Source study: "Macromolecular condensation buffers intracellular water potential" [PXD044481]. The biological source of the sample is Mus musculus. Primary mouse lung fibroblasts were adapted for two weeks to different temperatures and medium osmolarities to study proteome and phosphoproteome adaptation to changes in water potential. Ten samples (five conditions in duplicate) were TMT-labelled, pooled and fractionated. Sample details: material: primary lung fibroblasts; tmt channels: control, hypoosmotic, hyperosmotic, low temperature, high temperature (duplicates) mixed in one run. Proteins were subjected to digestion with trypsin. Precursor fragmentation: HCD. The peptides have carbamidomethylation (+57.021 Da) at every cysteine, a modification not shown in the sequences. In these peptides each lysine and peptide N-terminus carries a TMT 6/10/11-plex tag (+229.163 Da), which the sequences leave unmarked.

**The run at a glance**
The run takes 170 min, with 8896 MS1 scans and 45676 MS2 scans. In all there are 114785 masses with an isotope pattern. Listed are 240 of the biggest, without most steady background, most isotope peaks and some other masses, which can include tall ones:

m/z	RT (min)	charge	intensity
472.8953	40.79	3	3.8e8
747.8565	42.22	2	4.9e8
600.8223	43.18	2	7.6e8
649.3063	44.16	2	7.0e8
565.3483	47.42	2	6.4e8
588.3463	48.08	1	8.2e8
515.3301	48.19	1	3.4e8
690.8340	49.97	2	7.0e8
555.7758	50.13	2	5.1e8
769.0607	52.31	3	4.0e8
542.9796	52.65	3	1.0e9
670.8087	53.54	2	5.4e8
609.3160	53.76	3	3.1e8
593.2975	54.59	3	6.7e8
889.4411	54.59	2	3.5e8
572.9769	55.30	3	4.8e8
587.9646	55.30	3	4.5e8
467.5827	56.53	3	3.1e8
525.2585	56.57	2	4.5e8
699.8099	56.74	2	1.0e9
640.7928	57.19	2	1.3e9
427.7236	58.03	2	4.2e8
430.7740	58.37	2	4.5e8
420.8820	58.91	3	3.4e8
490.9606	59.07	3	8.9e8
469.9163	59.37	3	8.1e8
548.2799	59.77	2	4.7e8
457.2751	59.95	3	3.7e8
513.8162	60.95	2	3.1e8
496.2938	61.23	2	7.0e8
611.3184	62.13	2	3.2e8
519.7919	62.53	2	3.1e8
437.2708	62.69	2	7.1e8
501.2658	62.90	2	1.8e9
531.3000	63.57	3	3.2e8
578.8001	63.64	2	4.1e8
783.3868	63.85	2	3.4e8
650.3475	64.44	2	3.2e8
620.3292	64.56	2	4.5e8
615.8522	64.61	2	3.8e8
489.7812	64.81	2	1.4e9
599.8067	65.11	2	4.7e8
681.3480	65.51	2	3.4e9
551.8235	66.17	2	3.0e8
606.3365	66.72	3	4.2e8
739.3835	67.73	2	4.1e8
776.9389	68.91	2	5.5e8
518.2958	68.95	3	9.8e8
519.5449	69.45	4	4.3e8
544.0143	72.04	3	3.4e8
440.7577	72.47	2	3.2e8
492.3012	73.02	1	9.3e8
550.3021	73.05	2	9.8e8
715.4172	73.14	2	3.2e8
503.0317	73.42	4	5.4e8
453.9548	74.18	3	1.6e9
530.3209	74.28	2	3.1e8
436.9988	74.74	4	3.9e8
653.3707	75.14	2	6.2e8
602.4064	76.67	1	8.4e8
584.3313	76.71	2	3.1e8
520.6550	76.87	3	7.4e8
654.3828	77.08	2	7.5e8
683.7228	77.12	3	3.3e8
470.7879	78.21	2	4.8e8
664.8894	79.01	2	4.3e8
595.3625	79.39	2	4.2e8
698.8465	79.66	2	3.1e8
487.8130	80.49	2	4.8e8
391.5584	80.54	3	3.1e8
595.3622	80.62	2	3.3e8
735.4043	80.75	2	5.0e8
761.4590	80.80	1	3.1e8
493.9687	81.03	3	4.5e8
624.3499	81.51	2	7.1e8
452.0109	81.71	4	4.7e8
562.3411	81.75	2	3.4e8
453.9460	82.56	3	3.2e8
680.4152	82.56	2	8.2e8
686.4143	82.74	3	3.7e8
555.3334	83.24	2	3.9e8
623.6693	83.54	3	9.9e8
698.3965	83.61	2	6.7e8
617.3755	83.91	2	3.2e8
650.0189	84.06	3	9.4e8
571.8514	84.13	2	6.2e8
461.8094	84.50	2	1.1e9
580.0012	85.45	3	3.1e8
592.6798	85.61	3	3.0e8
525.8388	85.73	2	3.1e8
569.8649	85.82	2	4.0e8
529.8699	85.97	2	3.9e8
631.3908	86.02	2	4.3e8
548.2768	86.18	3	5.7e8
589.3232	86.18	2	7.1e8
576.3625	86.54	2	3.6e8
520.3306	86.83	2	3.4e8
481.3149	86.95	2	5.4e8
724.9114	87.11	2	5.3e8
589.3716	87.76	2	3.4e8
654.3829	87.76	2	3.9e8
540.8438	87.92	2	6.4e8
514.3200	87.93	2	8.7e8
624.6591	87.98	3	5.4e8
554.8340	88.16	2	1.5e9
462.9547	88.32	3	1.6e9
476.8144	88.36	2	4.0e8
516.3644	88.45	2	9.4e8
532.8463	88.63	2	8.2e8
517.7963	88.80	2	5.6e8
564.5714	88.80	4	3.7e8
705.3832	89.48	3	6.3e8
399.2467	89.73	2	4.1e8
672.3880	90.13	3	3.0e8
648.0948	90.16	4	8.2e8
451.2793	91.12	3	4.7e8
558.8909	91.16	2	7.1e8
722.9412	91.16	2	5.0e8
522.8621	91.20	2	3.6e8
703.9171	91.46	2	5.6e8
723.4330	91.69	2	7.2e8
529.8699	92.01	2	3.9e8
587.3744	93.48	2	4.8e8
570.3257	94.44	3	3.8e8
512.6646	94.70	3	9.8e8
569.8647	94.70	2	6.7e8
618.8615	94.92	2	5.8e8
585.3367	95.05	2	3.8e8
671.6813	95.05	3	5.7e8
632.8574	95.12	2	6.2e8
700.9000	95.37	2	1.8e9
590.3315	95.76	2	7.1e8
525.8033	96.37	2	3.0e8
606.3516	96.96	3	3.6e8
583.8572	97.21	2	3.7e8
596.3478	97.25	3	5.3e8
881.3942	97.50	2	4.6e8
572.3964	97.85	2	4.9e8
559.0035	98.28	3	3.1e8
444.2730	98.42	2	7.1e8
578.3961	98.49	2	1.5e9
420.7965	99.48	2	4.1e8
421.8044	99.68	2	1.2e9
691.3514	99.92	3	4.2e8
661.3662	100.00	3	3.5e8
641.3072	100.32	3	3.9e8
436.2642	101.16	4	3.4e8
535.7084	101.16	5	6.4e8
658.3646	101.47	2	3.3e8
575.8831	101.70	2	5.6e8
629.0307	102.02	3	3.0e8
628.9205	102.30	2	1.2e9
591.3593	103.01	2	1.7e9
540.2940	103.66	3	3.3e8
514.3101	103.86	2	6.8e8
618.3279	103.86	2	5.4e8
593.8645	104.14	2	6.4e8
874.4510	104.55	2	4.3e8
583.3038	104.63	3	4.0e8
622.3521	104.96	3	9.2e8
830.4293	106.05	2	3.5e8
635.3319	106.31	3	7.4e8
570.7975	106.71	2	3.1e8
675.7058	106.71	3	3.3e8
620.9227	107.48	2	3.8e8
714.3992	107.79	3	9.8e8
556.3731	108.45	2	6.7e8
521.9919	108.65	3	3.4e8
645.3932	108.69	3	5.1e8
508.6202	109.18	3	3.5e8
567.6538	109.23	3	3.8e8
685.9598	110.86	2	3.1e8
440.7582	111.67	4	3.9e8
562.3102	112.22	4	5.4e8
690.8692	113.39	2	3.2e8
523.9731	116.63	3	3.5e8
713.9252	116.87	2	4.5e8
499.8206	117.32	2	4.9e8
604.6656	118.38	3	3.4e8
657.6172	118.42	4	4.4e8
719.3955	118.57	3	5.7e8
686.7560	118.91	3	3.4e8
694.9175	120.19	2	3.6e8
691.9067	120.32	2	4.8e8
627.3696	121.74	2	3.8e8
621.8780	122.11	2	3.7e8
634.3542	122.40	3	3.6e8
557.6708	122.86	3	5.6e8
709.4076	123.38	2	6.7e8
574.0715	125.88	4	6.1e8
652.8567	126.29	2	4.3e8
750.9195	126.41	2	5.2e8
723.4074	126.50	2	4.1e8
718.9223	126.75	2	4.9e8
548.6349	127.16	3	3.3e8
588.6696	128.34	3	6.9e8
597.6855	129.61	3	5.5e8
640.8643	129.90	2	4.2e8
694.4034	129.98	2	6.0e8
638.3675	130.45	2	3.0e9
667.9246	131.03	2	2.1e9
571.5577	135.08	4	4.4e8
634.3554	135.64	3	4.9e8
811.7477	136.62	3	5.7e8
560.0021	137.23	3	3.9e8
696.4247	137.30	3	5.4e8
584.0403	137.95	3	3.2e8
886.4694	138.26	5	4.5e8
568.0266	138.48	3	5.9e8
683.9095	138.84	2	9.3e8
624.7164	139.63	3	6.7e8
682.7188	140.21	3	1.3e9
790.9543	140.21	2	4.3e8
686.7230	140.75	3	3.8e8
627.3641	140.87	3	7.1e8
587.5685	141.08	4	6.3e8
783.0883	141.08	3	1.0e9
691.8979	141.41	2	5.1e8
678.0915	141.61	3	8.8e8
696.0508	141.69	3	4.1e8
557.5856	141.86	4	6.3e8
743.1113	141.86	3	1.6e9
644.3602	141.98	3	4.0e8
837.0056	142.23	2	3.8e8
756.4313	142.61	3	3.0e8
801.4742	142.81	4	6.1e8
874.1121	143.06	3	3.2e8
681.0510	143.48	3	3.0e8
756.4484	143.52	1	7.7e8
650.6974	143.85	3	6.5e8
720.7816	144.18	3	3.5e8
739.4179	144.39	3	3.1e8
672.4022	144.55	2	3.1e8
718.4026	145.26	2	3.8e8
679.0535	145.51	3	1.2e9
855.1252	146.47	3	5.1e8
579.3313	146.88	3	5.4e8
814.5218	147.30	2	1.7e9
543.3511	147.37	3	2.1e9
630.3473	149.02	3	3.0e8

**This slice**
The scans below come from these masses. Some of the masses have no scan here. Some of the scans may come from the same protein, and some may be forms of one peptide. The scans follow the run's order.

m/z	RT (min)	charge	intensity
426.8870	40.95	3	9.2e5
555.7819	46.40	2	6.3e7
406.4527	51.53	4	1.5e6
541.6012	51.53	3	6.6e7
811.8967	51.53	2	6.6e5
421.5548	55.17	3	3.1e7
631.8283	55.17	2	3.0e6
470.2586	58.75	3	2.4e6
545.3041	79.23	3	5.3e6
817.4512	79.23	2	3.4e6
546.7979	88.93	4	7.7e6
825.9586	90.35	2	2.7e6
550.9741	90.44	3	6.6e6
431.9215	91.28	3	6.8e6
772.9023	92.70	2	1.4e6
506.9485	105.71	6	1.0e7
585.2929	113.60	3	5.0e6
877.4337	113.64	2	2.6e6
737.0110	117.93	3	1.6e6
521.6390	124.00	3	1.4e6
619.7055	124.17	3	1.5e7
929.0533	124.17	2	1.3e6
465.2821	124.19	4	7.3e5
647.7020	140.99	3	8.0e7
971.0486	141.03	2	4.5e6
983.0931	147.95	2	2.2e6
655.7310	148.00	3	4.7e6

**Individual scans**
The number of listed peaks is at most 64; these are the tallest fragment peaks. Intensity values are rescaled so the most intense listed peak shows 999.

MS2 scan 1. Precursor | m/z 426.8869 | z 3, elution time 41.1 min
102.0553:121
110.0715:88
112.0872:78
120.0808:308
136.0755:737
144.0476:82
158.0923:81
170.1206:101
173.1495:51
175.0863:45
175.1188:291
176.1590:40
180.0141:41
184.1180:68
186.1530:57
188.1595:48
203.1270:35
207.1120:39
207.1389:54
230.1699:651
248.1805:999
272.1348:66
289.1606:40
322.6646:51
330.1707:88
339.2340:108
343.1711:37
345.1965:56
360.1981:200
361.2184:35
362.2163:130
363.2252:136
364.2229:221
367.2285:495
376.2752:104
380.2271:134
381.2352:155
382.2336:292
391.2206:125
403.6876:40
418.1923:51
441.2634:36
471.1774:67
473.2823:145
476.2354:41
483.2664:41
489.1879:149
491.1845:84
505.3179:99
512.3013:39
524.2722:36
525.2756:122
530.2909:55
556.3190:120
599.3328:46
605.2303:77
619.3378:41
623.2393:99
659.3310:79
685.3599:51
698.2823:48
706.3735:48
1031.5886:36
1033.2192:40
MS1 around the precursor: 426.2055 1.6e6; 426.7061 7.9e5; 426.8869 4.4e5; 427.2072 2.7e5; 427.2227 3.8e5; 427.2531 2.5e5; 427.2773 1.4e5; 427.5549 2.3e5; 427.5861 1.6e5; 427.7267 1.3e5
Putative peptide: HYEM[Oxidation]LANR (almost certain)
From: Protein transport protein Sec23B (Sec23b, Q9D662)
Peak annotations: 102.06 E immonium | 110.07 H immonium | 112.09 R-17 immonium | 136.08 Y immonium | 158.09 y1-17 | 175.12 y1 | 184.12 b1^2 | 230.17 cleaved tag | 272.13 y2-17 | 289.16 y2 | 330.17 b3^2 | 339.23 a1 | 343.17 y3-17 | 360.20 y3 | 367.23 b1 | 403.69 b4^2 | 473.28 y4 | 530.29 b2 | 556.32 y5-64 | 659.33 b3 | 685.36 y6-64

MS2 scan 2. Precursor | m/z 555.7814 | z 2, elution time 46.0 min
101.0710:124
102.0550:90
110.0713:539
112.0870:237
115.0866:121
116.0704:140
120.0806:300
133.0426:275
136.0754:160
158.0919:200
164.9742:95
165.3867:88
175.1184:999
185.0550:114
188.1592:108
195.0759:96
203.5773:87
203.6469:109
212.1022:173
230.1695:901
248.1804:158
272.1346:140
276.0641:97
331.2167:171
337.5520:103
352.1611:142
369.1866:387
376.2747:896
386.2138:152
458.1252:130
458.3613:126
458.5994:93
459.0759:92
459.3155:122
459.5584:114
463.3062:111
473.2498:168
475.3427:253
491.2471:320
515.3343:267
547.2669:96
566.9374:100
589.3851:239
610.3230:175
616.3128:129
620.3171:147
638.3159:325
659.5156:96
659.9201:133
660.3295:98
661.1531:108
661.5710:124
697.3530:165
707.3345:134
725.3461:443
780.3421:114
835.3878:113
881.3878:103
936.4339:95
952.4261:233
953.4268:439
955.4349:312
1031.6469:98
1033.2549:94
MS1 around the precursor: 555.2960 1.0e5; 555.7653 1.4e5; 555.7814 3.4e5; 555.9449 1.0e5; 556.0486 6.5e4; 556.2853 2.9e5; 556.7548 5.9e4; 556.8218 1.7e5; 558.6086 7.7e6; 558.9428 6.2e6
Putative peptide: TCFSPNR (almost certain)
From: Eukaryotic translation initiation factor 3 subunit F (Eif3f, Q9DCH4)
Peak annotations: 112.09 R-17 immonium | 120.08 F immonium | 133.04 C(cam) immonium | 158.09 y1-17 | 175.12 y1 | 230.17 cleaved tag | 272.13 y2-17 | 331.22 b1 | 369.19 y3-17 | 386.21 y3 | 473.25 y4 | 491.25 b2 | 547.27 parent-17^2 | 610.32 a3 | 620.32 y5 | 638.32 b3 | 697.35 a4 | 707.33 b4-18 | 725.35 b4 | 780.34 y6 | 936.43 b6

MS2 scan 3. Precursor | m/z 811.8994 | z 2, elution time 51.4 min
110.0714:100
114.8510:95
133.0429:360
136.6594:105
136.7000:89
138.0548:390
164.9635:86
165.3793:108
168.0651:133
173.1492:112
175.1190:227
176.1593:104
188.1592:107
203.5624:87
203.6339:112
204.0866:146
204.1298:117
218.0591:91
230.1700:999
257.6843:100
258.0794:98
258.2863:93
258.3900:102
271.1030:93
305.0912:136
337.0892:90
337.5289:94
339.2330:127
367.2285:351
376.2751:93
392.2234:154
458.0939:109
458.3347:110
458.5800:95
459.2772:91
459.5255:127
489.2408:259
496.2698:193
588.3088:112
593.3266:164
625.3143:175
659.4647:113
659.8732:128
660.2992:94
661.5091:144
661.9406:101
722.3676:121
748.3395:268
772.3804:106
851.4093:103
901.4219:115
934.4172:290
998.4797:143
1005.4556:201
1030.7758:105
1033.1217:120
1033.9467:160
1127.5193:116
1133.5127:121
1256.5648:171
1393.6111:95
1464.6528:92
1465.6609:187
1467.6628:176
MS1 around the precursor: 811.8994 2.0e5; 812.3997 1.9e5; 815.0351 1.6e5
Putative peptide: HEEFEEGCK (almost certain)
From: Glyoxalase domain-containing protein 4 (Glod4, Q9CPV4)
Peak annotations: 110.07 H immonium | 133.04 C(cam) immonium | 230.17 cleaved tag | 339.23 a1 | 367.23 b1 | 376.28 y1 | 496.27 b2 | 593.33 y3 | 625.31 b3 | 722.37 y4 | 772.38 b4 | 851.41 y5 | 901.42 b5 | 998.48 y6 | 1127.52 y7 | 1256.56 y8

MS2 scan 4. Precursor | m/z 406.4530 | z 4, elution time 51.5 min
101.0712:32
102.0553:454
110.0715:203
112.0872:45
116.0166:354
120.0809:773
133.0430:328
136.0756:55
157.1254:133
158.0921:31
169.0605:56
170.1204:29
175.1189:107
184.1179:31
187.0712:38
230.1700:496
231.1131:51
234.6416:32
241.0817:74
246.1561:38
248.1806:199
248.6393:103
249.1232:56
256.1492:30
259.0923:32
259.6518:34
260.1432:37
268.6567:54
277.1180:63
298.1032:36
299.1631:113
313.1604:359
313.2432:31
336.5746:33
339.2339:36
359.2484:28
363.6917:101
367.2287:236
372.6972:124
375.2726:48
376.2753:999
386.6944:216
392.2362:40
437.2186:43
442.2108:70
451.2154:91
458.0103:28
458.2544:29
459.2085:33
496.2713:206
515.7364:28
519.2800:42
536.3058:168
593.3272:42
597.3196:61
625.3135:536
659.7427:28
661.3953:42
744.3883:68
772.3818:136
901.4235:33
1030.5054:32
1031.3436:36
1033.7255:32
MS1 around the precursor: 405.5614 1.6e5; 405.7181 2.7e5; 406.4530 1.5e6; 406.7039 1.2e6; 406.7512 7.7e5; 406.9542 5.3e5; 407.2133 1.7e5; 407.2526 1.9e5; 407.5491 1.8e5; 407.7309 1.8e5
The same neutral mass as scan 3, in a different charge state and at about the same time. Shared peaks include scan 3's b1, b2, b3, b4, b5, y1 and y3.
Putative peptide: HEEFEEGCK (almost certain)
From: Glyoxalase domain-containing protein 4 (Glod4, Q9CPV4)
Peak annotations: 102.06 E immonium | 110.07 H immonium | 120.08 F immonium | 133.04 C(cam) immonium | 169.06 internal EG-18 | 184.12 b1^2 | 187.07 internal EG | 230.17 cleaved tag | 241.08 internal EE-18 | 248.64 b2^2 | 249.12 internal EF-28 | 259.09 internal EE | 260.14 y2-17^2 | 268.66 y2^2 | 277.12 internal EF | 313.16 b3^2 | 339.23 a1 | 359.25 y1-17 | 367.23 b1 | 376.28 y1 | 386.69 b4^2 | 442.21 b5-18^2 | 451.22 b5^2 | 496.27 b2 | 515.74 b6^2 | 519.28 y2-17 | 536.31 y2 | 593.33 y3 | 597.32 a3 | 625.31 b3 | 744.39 a4 | 772.38 b4 | 901.42 b5

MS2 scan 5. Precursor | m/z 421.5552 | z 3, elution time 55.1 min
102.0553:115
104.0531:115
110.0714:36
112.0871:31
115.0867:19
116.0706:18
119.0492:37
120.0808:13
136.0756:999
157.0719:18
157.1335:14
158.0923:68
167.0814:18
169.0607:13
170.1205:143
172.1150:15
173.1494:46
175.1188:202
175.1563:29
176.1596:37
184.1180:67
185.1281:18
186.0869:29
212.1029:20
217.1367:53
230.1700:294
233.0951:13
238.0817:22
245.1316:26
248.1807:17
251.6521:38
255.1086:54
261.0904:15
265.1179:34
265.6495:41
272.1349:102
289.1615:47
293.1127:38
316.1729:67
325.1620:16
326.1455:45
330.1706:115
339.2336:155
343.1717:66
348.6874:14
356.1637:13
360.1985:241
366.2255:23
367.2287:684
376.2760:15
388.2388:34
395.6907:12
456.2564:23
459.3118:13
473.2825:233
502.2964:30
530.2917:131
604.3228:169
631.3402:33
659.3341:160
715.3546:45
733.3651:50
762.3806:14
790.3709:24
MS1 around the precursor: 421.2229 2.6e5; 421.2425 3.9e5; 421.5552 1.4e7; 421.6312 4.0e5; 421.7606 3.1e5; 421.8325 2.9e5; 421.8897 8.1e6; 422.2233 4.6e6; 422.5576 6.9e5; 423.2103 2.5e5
Relative to scan 1, the neutral mass is about 16.00 Da lighter. Recurring here: that scan's b1^2, b2, b3, b3^2, y1, y2, y3 and y4. Shifted by that mass, divided by the ion's charge: scan 1's b4^2 to 395.69.
Putative peptide: HYEMLANR (almost certain)
From: Protein transport protein Sec23B (Sec23b, Q9D662)
Peak annotations: 102.06 E immonium | 104.05 M immonium | 110.07 H immonium | 112.09 R-17 immonium | 136.08 Y immonium | 157.13 internal LA-28 | 158.09 y1-17 | 175.12 y1 | 184.12 b1^2 | 185.13 internal LA | 186.09 internal AN | 217.14 internal ML-28 | 230.17 cleaved tag | 233.10 internal EM-28 | 245.13 internal ML | 261.09 internal EM | 265.12 internal YE-28 | 265.65 b2^2 | 272.13 y2-17 | 289.16 y2 | 293.11 internal YE | 330.17 b3^2 | 339.23 a1 | 343.17 y3-17 | 360.20 y3 | 367.23 b1 | 395.69 b4^2 | 456.26 y4-17 | 473.28 y4 | 502.30 a2 | 530.29 b2 | 604.32 y5 | 631.34 a3 | 659.33 b3 | 715.35 y6-18 | 733.37 y6 | 762.38 a4 | 790.37 b4

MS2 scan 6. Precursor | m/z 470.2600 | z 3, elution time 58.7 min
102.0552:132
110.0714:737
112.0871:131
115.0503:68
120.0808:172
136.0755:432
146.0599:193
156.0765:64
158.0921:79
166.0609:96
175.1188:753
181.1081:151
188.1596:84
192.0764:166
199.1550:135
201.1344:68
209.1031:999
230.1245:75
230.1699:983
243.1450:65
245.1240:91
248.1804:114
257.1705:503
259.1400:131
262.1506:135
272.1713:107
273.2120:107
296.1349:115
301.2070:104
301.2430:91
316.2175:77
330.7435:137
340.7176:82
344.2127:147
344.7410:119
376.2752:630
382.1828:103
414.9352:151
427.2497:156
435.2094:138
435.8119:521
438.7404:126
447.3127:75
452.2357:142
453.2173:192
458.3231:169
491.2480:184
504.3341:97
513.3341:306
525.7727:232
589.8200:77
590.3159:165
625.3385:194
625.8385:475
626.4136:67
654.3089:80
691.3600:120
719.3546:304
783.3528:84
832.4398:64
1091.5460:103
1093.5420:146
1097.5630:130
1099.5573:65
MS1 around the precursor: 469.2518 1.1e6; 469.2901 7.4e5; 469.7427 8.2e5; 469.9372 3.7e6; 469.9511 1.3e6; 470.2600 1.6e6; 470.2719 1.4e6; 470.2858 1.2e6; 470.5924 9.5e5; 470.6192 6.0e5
Putative peptide: NM[Oxidation]YELHK (almost certain)
From: Eukaryotic translation initiation factor 3 subunit F (Eif3f, Q9DCH4)
Peak annotations: 102.06 E immonium | 110.07 H immonium | 136.08 Y immonium | 230.17 cleaved tag | 257.17 y2^2 | 316.22 a1 | 344.21 b1 | 376.28 y1 | 427.25 b2-64 | 491.25 b2 | 513.33 y2 | 590.32 b3-64 | 626.41 y3 | 654.31 b3 | 719.35 b4-64 | 783.35 b4 | 832.44 b5-64

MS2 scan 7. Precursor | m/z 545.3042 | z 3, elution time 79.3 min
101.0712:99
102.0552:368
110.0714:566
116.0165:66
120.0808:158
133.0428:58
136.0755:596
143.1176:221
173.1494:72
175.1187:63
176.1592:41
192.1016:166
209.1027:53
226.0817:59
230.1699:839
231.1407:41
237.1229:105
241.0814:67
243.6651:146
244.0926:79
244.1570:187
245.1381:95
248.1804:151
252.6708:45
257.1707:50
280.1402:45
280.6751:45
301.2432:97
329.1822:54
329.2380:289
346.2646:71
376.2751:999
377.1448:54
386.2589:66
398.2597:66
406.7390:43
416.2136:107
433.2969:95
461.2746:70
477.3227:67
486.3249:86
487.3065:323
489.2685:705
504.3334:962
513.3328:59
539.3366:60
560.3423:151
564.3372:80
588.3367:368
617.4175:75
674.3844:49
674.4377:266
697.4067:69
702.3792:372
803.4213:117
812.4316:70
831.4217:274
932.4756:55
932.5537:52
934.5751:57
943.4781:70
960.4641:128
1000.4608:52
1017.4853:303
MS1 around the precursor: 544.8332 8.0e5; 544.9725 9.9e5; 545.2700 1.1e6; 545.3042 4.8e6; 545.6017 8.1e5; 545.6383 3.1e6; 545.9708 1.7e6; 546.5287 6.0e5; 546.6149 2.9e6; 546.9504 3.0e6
Putative peptide: VCVNEEGIQK (almost certain)
From: Dihydroxyacetone phosphate acyltransferase (Gnpat, P98192)
Peak annotations: 101.07 Q immonium | 102.06 E immonium | 133.04 C(cam) immonium | 226.08 internal NE-18 | 230.17 cleaved tag | 244.09 internal NE | 244.16 y2-17^2 | 252.67 y2^2 | 301.24 a1 | 329.24 b1 | 376.28 y1 | 461.27 a2 | 486.32 y2-18 | 487.31 y2-17 | 489.27 b2 | 504.33 y2 | 560.34 a3 | 588.34 b3 | 617.42 y3 | 674.38 a4 | 674.44 y4 | 702.38 b4 | 803.42 a5 | 831.42 b5 | 932.48 a6 | 960.46 b6 | 1000.46 b7-17 | 1017.49 b7

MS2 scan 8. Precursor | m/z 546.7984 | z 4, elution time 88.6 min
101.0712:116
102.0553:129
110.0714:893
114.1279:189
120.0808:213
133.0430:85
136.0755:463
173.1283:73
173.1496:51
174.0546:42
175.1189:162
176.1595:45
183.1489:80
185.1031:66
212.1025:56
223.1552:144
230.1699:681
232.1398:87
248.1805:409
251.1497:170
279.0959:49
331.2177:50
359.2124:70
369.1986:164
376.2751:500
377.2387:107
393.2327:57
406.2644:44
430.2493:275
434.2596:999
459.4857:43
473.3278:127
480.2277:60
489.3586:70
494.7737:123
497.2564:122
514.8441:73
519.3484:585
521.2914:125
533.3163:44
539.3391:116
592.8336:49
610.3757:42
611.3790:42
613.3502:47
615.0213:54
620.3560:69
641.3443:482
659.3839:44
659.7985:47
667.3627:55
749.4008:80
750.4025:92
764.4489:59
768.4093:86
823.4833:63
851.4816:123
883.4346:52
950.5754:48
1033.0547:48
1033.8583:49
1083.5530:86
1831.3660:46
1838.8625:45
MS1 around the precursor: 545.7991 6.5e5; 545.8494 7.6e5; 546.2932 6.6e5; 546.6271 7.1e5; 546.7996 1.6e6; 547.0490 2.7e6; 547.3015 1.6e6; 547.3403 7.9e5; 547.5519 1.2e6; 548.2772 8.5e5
Putative peptide: EAPNPIHLTVDTGLQHGR (almost certain)
From: Eukaryotic translation initiation factor 3 subunit F (Eif3f, Q9DCH4)
Peak annotations: 101.07 Q immonium | 102.06 E immonium | 110.07 H immonium | 175.12 y1 | 185.10 y3^2 | 230.17 cleaved tag | 232.14 y2 | 331.22 a1 | 359.21 b1 | 369.20 y3 | 430.25 b2 | 480.23 y4-17 | 494.77 b7^2 | 497.26 y4 | 592.83 b9-18^2 | 613.35 a4 | 641.34 b4 | 667.36 y6 | 750.40 y7-18 | 768.41 y7 | 823.48 a6 | 851.48 b6 | 883.43 y8 | 1083.55 y10

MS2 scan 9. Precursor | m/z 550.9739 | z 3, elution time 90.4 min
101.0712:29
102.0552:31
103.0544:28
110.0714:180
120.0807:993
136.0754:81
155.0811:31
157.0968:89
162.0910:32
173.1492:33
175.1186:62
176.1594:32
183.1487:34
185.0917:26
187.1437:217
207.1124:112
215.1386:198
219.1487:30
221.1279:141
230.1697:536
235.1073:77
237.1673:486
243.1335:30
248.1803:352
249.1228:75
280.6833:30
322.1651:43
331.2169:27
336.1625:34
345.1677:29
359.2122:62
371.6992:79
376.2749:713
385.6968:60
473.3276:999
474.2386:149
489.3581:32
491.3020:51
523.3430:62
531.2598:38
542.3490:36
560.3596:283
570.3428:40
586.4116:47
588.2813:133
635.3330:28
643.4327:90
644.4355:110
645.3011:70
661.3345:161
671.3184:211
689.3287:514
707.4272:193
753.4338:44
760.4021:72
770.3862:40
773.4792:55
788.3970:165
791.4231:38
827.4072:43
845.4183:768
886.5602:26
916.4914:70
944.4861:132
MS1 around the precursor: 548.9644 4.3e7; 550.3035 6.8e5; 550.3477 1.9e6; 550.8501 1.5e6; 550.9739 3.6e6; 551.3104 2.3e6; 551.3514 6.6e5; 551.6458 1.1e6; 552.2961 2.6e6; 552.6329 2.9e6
Putative peptide: EDGGTVGVFSPK (almost certain)
From: Kinesin-like protein KIF1C (Kif1c, O35071)
Peak annotations: 102.06 E immonium | 120.08 F immonium | 157.10 internal VG | 185.09 internal SP | 207.11 internal FS-28 | 230.17 cleaved tag | 235.11 internal FS | 237.17 y2^2 | 280.68 y3^2 | 331.22 a1 | 359.21 b1 | 376.27 y1 | 473.33 y2 | 474.24 b2 | 531.26 b3 | 542.35 y3-18 | 560.36 y3 | 588.28 b4 | 661.33 a5 | 671.32 b5-18 | 689.33 b5 | 707.43 y4 | 760.40 a6 | 770.39 b6-18 | 788.40 b6 | 827.41 b7-18 | 845.42 b7 | 916.49 a8 | 944.49 b8

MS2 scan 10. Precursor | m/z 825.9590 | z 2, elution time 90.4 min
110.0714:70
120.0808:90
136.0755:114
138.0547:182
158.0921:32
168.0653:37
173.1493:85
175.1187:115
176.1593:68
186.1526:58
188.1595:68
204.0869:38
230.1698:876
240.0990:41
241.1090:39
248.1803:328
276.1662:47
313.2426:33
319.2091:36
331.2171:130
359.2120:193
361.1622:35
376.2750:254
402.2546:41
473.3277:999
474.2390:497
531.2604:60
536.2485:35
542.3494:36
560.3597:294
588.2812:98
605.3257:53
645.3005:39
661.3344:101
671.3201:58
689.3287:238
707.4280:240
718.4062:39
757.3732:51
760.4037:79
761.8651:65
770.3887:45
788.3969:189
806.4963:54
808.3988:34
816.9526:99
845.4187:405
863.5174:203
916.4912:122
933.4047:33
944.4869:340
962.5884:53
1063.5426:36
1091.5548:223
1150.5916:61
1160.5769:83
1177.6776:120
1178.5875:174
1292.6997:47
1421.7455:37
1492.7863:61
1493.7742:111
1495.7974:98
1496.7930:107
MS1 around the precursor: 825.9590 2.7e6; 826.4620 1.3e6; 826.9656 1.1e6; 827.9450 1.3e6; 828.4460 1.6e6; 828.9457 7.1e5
The same neutral mass as scan 9, at another charge and at about the same time. Shared peaks include scan 9's b5, b6, b7, b8, y1, y2, y3 and y4.
Putative peptide: EDGGTVGVFSPK (almost certain)
From: Kinesin-like protein KIF1C (Kif1c, O35071)
Peak annotations: 120.08 F immonium | 230.17 cleaved tag | 331.22 a1 | 359.21 b1 | 376.28 y1 | 473.33 y2 | 474.24 b2 | 531.26 b3 | 542.35 y3-18 | 560.36 y3 | 588.28 b4 | 661.33 a5 | 671.32 b5-18 | 689.33 b5 | 707.43 y4 | 760.40 a6 | 770.39 b6-18 | 788.40 b6 | 806.50 y5 | 816.95 parent-18^2 | 845.42 b7 | 863.52 y6 | 916.49 a8 | 944.49 b8 | 962.59 y7 | 1091.55 b9 | 1150.59 a10 | 1160.58 b10-18 | 1177.68 y10 | 1178.59 b10 | 1292.70 y11

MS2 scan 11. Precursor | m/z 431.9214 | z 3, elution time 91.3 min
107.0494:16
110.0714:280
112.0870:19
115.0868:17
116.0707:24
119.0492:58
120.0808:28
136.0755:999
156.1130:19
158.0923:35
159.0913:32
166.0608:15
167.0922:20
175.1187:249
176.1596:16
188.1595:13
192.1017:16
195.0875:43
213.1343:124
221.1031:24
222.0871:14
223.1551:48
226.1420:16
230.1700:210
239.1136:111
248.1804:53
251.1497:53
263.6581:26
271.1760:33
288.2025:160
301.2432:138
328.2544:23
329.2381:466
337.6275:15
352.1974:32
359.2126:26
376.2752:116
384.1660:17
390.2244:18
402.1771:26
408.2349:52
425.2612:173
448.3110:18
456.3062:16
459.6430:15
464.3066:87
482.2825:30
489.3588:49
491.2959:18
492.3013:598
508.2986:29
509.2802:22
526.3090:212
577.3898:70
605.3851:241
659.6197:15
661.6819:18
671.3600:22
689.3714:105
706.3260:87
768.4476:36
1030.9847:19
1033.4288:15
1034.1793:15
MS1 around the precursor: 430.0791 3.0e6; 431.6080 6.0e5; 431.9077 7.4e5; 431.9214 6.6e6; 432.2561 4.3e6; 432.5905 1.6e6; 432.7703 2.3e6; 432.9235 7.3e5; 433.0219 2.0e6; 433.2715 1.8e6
Putative peptide: VYLYTHLR (almost certain)
From: Uncharacterized protein KIAA0513 (Kiaa0513, Q8R0A7)
Peak annotations: 110.07 H immonium | 112.09 R-17 immonium | 136.08 Y immonium | 158.09 y1-17 | 175.12 y1 | 213.13 y3^2 | 221.10 internal TH-18 | 223.16 internal HL-28 | 230.17 cleaved tag | 239.11 internal TH | 251.15 internal HL | 263.66 y4^2 | 271.18 y2-17 | 288.20 y2 | 301.24 a1 | 329.24 b1 | 352.20 internal THL | 384.17 internal YTH-18 | 402.18 internal YTH | 408.23 y3-17 | 425.26 y3 | 464.31 a2 | 492.30 b2 | 508.30 y4-18 | 509.28 y4-17 | 526.31 y4 | 577.39 a3 | 605.39 b3 | 671.36 y5-18 | 689.37 y5 | 768.45 b4

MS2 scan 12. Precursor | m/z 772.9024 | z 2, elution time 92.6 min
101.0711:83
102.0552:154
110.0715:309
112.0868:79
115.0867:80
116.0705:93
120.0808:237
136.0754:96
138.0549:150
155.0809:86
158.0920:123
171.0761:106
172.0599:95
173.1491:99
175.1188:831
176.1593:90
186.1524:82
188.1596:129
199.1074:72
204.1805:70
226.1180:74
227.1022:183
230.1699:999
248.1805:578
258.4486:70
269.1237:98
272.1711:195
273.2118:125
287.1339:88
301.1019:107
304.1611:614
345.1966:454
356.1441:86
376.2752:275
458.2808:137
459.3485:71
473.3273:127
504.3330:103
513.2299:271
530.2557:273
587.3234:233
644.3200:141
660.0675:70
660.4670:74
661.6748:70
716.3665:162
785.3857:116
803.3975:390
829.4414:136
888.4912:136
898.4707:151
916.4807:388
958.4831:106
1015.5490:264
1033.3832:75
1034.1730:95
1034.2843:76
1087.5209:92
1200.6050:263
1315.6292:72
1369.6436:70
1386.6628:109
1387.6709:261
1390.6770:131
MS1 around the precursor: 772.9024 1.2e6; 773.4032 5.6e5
Putative peptide: DLEESLVPEER (almost certain)
From: TBC1 domain family member 2B (Tbc1d2b, Q3U0J8)
Peak annotations: 102.06 E immonium | 112.09 R-17 immonium | 158.09 y1-17 | 175.12 y1 | 199.11 internal PE-28 | 227.10 internal PE | 230.17 cleaved tag | 287.13 y2-17 | 304.16 y2 | 345.20 b1 | 356.14 internal PEE | 458.28 b2 | 513.23 y4-17 | 530.26 y4 | 587.32 b3 | 716.37 b4 | 785.39 b5-18 | 803.40 b5 | 829.44 y7 | 888.49 a6 | 898.47 b6-18 | 916.48 b6 | 958.48 y8 | 1015.55 b7 | 1087.52 y9 | 1200.61 y10

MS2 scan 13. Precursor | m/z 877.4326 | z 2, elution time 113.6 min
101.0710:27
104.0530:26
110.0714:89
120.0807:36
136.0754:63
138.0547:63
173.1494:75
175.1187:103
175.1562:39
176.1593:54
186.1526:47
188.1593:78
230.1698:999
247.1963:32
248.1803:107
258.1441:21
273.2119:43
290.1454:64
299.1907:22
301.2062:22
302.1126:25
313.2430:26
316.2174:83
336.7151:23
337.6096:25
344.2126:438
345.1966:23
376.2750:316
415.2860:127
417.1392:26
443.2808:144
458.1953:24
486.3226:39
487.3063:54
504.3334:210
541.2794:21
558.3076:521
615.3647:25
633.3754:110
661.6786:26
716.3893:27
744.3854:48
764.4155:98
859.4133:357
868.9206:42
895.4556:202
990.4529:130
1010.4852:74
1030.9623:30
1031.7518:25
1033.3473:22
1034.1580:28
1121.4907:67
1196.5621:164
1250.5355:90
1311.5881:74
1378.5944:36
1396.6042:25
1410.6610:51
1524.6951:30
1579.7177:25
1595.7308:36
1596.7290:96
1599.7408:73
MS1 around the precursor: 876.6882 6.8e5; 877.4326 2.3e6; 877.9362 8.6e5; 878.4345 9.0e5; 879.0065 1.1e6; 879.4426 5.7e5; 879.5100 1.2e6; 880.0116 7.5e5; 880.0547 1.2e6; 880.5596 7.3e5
Putative peptide: NVDWDMMEQK (almost certain)
From: Protein kinase C iota type (Prkci, Q62074)
Peak annotations: 101.07 Q immonium | 104.05 M immonium | 230.17 cleaved tag | 302.11 internal DW | 316.22 a1 | 344.21 b1 | 376.28 y1 | 415.29 a2 | 417.14 internal DWD | 443.28 b2 | 486.32 y2-18 | 487.31 y2-17 | 504.33 y2 | 541.28 b3-17 | 558.31 b3 | 615.36 y3-18 | 633.38 y3 | 716.39 a4 | 744.39 b4 | 764.42 y4 | 859.41 b5 | 868.92 parent-17^2 | 895.46 y5 | 990.45 b6 | 1010.49 y6 | 1121.49 b7 | 1196.56 y7 | 1250.54 b8 | 1311.59 y8 | 1378.59 b9 | 1410.66 y9

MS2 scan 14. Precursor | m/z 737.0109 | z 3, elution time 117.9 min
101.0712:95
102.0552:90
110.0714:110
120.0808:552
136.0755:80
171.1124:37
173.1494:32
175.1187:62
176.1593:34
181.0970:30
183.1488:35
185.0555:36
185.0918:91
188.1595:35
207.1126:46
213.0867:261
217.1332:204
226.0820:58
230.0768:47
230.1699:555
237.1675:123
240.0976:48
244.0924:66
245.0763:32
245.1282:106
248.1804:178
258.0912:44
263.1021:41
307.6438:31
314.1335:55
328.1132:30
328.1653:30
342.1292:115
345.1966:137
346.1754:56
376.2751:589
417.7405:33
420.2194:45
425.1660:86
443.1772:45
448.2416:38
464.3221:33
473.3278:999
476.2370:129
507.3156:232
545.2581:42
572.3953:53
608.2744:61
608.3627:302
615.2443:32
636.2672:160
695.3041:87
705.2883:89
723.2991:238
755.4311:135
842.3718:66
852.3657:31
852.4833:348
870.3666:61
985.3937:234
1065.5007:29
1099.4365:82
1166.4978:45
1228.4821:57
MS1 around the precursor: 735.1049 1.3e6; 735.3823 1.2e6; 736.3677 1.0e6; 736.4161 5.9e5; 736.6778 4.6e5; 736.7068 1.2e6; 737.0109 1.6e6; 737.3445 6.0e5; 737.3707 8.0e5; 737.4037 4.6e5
Putative peptide: DMCSFDNEQPFTMK at M+1 (almost certain)
From: Protein kinase C iota type (Prkci, Q62074)
Peak annotations: 101.07 Q immonium | 102.06 E immonium | 120.08 F immonium | 217.13 internal PF-28 | 226.08 internal NE-18 | 230.08 internal DN | 230.17 cleaved tag | 244.09 internal NE | 245.13 internal PF | 263.10 internal FD | 328.17 internal PFT-18 | 345.20 b1 | 346.18 internal PFT | 376.28 y1 | 417.74 y5-18^2 | 448.24 a2 | 476.24 b2 | 507.32 y2 | 608.27 a3 | 608.36 y3 | 636.27 b3 | 695.30 a4 | 705.29 b4-18 | 723.30 b4 | 755.43 y4 | 842.37 a5 | 852.48 y5 | 870.37 b5 | 985.39 b6 | 1099.44 b7 | 1228.48 b8

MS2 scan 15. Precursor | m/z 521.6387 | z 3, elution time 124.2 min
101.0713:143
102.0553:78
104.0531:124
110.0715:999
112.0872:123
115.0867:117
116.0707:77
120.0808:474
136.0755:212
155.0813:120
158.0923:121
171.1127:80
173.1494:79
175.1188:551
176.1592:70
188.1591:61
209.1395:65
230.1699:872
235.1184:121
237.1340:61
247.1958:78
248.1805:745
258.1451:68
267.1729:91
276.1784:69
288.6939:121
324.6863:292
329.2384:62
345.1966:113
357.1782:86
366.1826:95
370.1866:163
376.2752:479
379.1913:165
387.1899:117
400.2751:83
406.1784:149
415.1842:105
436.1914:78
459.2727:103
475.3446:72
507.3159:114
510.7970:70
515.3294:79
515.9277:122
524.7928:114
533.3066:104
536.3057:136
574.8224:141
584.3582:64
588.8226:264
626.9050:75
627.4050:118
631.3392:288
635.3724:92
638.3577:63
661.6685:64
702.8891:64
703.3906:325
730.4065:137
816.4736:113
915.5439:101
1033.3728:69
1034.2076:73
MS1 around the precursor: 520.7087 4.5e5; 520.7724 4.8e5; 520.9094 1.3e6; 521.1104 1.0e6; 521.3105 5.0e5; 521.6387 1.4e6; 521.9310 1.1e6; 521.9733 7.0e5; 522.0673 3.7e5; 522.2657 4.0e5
Putative peptide: FRDVLGMQVLR (almost certain)
From: Glyoxalase domain-containing protein 4 (Glod4, Q9CPV4)
Peak annotations: 101.07 Q immonium | 104.05 M immonium | 112.09 R-17 immonium | 120.08 F immonium | 158.09 y1-17 | 175.12 y1 | 230.17 cleaved tag | 267.17 b2^2 | 324.69 b3^2 | 459.27 b6^2 | 515.33 y4 | 524.79 b7^2 | 588.82 b8^2 | 631.34 b3-17 | 638.36 b9^2 | 703.39 y6 | 730.41 b4-17 | 816.47 y7 | 915.54 y8

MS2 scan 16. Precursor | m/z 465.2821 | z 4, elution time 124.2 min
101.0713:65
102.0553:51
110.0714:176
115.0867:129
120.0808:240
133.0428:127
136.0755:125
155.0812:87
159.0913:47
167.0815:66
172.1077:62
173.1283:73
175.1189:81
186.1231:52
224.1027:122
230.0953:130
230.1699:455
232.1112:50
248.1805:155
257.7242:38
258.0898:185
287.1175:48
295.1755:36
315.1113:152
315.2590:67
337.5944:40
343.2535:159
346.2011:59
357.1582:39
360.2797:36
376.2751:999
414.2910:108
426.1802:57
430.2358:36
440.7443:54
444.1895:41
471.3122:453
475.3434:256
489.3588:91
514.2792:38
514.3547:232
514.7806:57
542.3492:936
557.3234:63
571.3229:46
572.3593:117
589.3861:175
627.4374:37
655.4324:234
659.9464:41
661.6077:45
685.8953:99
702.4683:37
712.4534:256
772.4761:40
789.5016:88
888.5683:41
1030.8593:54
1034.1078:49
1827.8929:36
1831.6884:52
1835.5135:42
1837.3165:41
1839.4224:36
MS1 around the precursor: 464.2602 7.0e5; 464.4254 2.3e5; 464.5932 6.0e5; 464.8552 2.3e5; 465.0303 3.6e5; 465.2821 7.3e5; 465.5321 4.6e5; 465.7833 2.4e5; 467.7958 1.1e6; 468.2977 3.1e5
Putative peptide: IAGAIGPCVSLNVK at M+1 (almost certain)
From: Protein transport protein Sec23B (Sec23b, Q9D662)
Peak annotations: 133.04 C(cam) immonium | 155.08 internal GP | 230.10 internal PC-28 | 230.17 cleaved tag | 258.09 internal PC | 315.11 internal GPC | 315.26 a1 | 343.25 b1 | 357.16 internal PCV | 376.28 y1 | 414.29 b2 | 444.19 internal PCVS | 471.31 b3 | 475.34 y2 | 514.35 a4 | 542.35 b4 | 572.36 y3-17 | 589.39 y3 | 627.44 a5 | 655.43 b5 | 702.47 y4 | 712.45 b6 | 772.48 y5-17 | 789.50 y5 | 888.57 y6

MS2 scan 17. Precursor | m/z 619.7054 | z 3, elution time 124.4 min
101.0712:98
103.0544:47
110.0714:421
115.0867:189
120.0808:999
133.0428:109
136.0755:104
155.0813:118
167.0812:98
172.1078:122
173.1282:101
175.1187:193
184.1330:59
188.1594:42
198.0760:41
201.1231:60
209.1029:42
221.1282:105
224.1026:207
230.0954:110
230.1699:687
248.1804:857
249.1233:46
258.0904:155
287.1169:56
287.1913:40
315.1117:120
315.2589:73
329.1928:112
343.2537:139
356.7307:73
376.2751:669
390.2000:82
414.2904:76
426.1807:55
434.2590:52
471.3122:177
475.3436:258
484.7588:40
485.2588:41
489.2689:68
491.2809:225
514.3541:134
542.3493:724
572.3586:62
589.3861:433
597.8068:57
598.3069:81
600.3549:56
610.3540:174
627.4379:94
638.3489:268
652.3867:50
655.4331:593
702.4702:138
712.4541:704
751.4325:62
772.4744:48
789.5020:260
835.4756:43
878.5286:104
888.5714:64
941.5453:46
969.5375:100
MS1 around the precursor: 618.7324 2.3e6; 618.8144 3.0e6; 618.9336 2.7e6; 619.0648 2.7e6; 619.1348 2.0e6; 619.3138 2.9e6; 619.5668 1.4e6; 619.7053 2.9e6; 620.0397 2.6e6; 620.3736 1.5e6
Putative peptide: IAGAIGPCVSLNVK (almost certain)
From: Protein transport protein Sec23B (Sec23b, Q9D662)
Peak annotations: 133.04 C(cam) immonium | 230.17 cleaved tag | 315.11 internal GPC | 315.26 a1 | 343.25 b1 | 376.28 y1 | 414.29 b2 | 471.31 b3 | 475.34 y2 | 514.35 a4 | 542.35 b4 | 572.36 y3-17 | 589.39 y3 | 627.44 a5 | 655.43 b5 | 702.47 y4 | 712.45 b6 | 772.47 y5-17 | 789.50 y5 | 888.57 y6 | 941.55 a8 | 969.54 b8

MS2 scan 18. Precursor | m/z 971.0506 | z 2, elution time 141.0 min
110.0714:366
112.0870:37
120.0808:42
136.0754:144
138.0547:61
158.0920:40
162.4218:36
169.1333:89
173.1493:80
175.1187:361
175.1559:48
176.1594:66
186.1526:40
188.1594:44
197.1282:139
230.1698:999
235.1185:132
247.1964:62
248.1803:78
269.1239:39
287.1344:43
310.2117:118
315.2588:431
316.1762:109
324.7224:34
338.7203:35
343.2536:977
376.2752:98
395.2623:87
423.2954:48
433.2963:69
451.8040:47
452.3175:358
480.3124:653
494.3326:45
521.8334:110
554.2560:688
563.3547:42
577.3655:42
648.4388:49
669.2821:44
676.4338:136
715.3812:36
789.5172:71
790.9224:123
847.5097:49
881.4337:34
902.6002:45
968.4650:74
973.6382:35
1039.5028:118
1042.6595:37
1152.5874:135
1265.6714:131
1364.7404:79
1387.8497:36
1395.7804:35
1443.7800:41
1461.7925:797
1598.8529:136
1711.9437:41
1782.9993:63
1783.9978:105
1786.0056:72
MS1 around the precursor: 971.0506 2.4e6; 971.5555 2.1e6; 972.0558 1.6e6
Putative peptide: LHPVILASIVDSYER (almost certain)
From: Eukaryotic translation initiation factor 3 subunit F (Eif3f, Q9DCH4)
Peak annotations: 110.07 H immonium | 112.09 R-17 immonium | 136.08 Y immonium | 158.09 y1-17 | 169.13 internal PV-28 | 175.12 y1 | 197.13 internal PV | 230.17 cleaved tag | 235.12 internal HP | 287.13 y2-17 | 310.21 internal PVI | 315.26 a1 | 343.25 b1 | 423.30 internal PVIL | 452.32 a2 | 480.31 b2 | 494.33 internal PVILA | 521.83 b8-18^2 | 554.26 y4 | 577.37 b3 | 648.44 a4 | 669.28 y5 | 676.43 b4 | 789.52 b5 | 790.92 y14-18^2 | 881.43 y7 | 902.60 b6 | 968.47 y8 | 973.64 b7 | 1039.50 y9 | 1042.66 b8-18 | 1152.59 y10 | 1265.67 y11 | 1364.74 y12 | 1387.85 b11 | 1443.78 y13-18 | 1461.79 y13 | 1598.85 y14

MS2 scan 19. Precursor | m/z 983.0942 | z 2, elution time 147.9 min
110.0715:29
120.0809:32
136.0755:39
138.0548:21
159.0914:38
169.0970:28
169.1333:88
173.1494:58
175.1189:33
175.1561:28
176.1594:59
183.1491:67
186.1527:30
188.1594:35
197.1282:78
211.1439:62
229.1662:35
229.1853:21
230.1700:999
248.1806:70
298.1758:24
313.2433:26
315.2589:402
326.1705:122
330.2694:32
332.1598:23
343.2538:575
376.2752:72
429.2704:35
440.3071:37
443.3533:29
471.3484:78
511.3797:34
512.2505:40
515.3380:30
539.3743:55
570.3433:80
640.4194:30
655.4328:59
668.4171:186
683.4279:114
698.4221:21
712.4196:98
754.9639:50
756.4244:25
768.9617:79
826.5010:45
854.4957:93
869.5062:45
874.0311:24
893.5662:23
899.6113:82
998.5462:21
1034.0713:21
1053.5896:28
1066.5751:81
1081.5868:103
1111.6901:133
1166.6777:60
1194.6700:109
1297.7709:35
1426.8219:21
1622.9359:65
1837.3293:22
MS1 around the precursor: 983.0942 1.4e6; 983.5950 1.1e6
Putative peptide: LPVEWPDKLPLSL (almost certain)
From: Prostaglandin reductase 1 (Ptgr1, Q91YR9)
Peak annotations: 159.09 W immonium | 230.17 cleaved tag | 298.18 internal PLS | 315.26 a1 | 326.17 internal PVE | 343.25 b1 | 429.27 y4 | 440.31 b2 | 511.38 a3 | 512.25 internal PVEW | 539.37 b3 | 570.34 internal PDK | 640.42 a4 | 668.42 b4 | 683.43 internal PDKL | 712.42 b8^2 | 756.42 internal WPDK | 768.96 b9^2 | 826.50 a5 | 854.50 b5 | 874.03 b11^2 | 893.57 internal PDKLPL | 899.61 y6 | 1066.58 b7 | 1111.69 y8 | 1297.77 y9 | 1426.82 y10 | 1622.94 y12

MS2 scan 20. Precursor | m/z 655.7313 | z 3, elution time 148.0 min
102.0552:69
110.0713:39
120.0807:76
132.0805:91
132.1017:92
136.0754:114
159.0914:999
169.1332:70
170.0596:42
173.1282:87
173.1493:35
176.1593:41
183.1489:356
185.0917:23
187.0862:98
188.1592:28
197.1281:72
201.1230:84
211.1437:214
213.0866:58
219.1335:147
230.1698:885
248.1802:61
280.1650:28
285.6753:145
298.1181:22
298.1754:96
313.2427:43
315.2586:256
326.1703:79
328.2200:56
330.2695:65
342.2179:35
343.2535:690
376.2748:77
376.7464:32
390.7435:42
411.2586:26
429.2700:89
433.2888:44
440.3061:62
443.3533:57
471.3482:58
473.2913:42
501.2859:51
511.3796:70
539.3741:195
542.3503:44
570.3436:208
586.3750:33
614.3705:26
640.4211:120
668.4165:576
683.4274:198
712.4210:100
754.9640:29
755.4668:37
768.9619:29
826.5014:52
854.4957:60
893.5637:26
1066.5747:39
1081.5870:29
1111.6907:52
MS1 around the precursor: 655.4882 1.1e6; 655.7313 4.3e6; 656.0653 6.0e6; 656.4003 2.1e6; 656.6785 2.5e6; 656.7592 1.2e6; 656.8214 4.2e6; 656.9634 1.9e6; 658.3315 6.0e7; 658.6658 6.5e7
The same neutral mass as scan 19, in a different charge state and at about the same time. The peaks in common include scan 19's b3, b4, b5, b7, b8^2, b9^2, y4 and y8.
Putative peptide: LPVEWPDKLPLSL (almost certain)
From: Prostaglandin reductase 1 (Ptgr1, Q91YR9)
Peak annotations: 102.06 E immonium | 132.10 y1 | 159.09 W immonium | 169.13 internal PV-28 | 183.15 internal LP-28 | 185.09 internal PD-28 | 197.13 internal PV | 201.12 y2-18 | 211.14 internal LP | 213.09 internal PD | 219.13 y2 | 230.17 cleaved tag | 280.17 internal PLS-18 | 298.18 internal PLS | 315.26 a1 | 326.17 internal PVE | 343.25 b1 | 411.26 y4-18 | 429.27 y4 | 440.31 b2 | 443.35 internal KL-28 | 471.35 internal KL | 473.29 internal DK | 511.38 a3 | 539.37 b3 | 542.35 y5 | 570.34 internal PDK | 586.38 internal DKL | 640.42 a4 | 668.42 b4 | 683.43 internal PDKL | 712.42 b8^2 | 768.96 b9^2 | 826.50 a5 | 854.50 b5 | 893.56 internal PDKLPL | 1066.57 b7 | 1111.69 y8

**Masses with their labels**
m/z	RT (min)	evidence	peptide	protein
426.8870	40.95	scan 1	HYEM[Oxidation]LANR	Sec23b
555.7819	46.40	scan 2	TCFSPNR	Eif3f
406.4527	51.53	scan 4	HEEFEEGCK	Glod4
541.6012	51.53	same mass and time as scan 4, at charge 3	HEEFEEGCK	Glod4
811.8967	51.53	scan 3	HEEFEEGCK	Glod4
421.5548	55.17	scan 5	HYEMLANR	Sec23b
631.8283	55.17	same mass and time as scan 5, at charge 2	HYEMLANR	Sec23b
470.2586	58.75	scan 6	NM[Oxidation]YELHK	Eif3f
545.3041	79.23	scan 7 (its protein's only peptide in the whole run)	VCVNEEGIQK	Gnpat (rests on one peptide)
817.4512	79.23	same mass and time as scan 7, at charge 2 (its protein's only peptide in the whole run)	VCVNEEGIQK	Gnpat (rests on one peptide)
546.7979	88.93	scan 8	EAPNPIHLTVDTGLQHGR	Eif3f
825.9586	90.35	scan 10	EDGGTVGVFSPK	Kif1c
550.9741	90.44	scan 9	EDGGTVGVFSPK	Kif1c
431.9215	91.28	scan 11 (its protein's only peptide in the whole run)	VYLYTHLR	Kiaa0513 (rests on one peptide)
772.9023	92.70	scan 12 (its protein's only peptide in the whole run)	DLEESLVPEER	Tbc1d2b (rests on one peptide)
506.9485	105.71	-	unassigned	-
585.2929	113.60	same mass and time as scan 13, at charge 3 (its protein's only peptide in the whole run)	NVDWDMMEQK	Prkci (rests on one peptide)
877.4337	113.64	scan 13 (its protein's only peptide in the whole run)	NVDWDMMEQK	Prkci (rests on one peptide)
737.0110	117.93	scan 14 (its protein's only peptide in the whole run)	DMCSFDNEQPFTMK at M+1	Prkci (rests on one peptide)
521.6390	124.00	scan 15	FRDVLGMQVLR	Glod4
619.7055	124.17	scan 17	IAGAIGPCVSLNVK	Sec23b
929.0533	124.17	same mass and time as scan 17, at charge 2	IAGAIGPCVSLNVK	Sec23b
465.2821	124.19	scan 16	IAGAIGPCVSLNVK at M+1	Sec23b
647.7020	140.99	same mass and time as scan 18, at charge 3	LHPVILASIVDSYER	Eif3f
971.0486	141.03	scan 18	LHPVILASIVDSYER	Eif3f
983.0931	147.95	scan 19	LPVEWPDKLPLSL	Ptgr1
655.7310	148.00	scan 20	LPVEWPDKLPLSL	Ptgr1

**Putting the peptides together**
- Scans 1, 5, 16 and 17: 2 peptides of Protein transport protein Sec23B (Sec23b, Q9D662). These scans cover residues 332-339 and 418-431 of its 767 residues.
- Scans 2, 6, 8 and 18: 4 peptides of Eukaryotic translation initiation factor 3 subunit F (Eif3f, Q9DCH4). These scans cover residues 98-112, 159-165, 197-214 and 259-265 of its 361 residues.
- Scans 3, 4 and 15: 2 peptides of Glyoxalase domain-containing protein 4 (Glod4, Q9CPV4). These scans cover residues 23-42 of its 298 residues.
- Scans 13 and 14: 2 peptides of Protein kinase C iota type (Prkci, Q62074). These scans cover residues 56-69 and 523-532 of its 595 residues.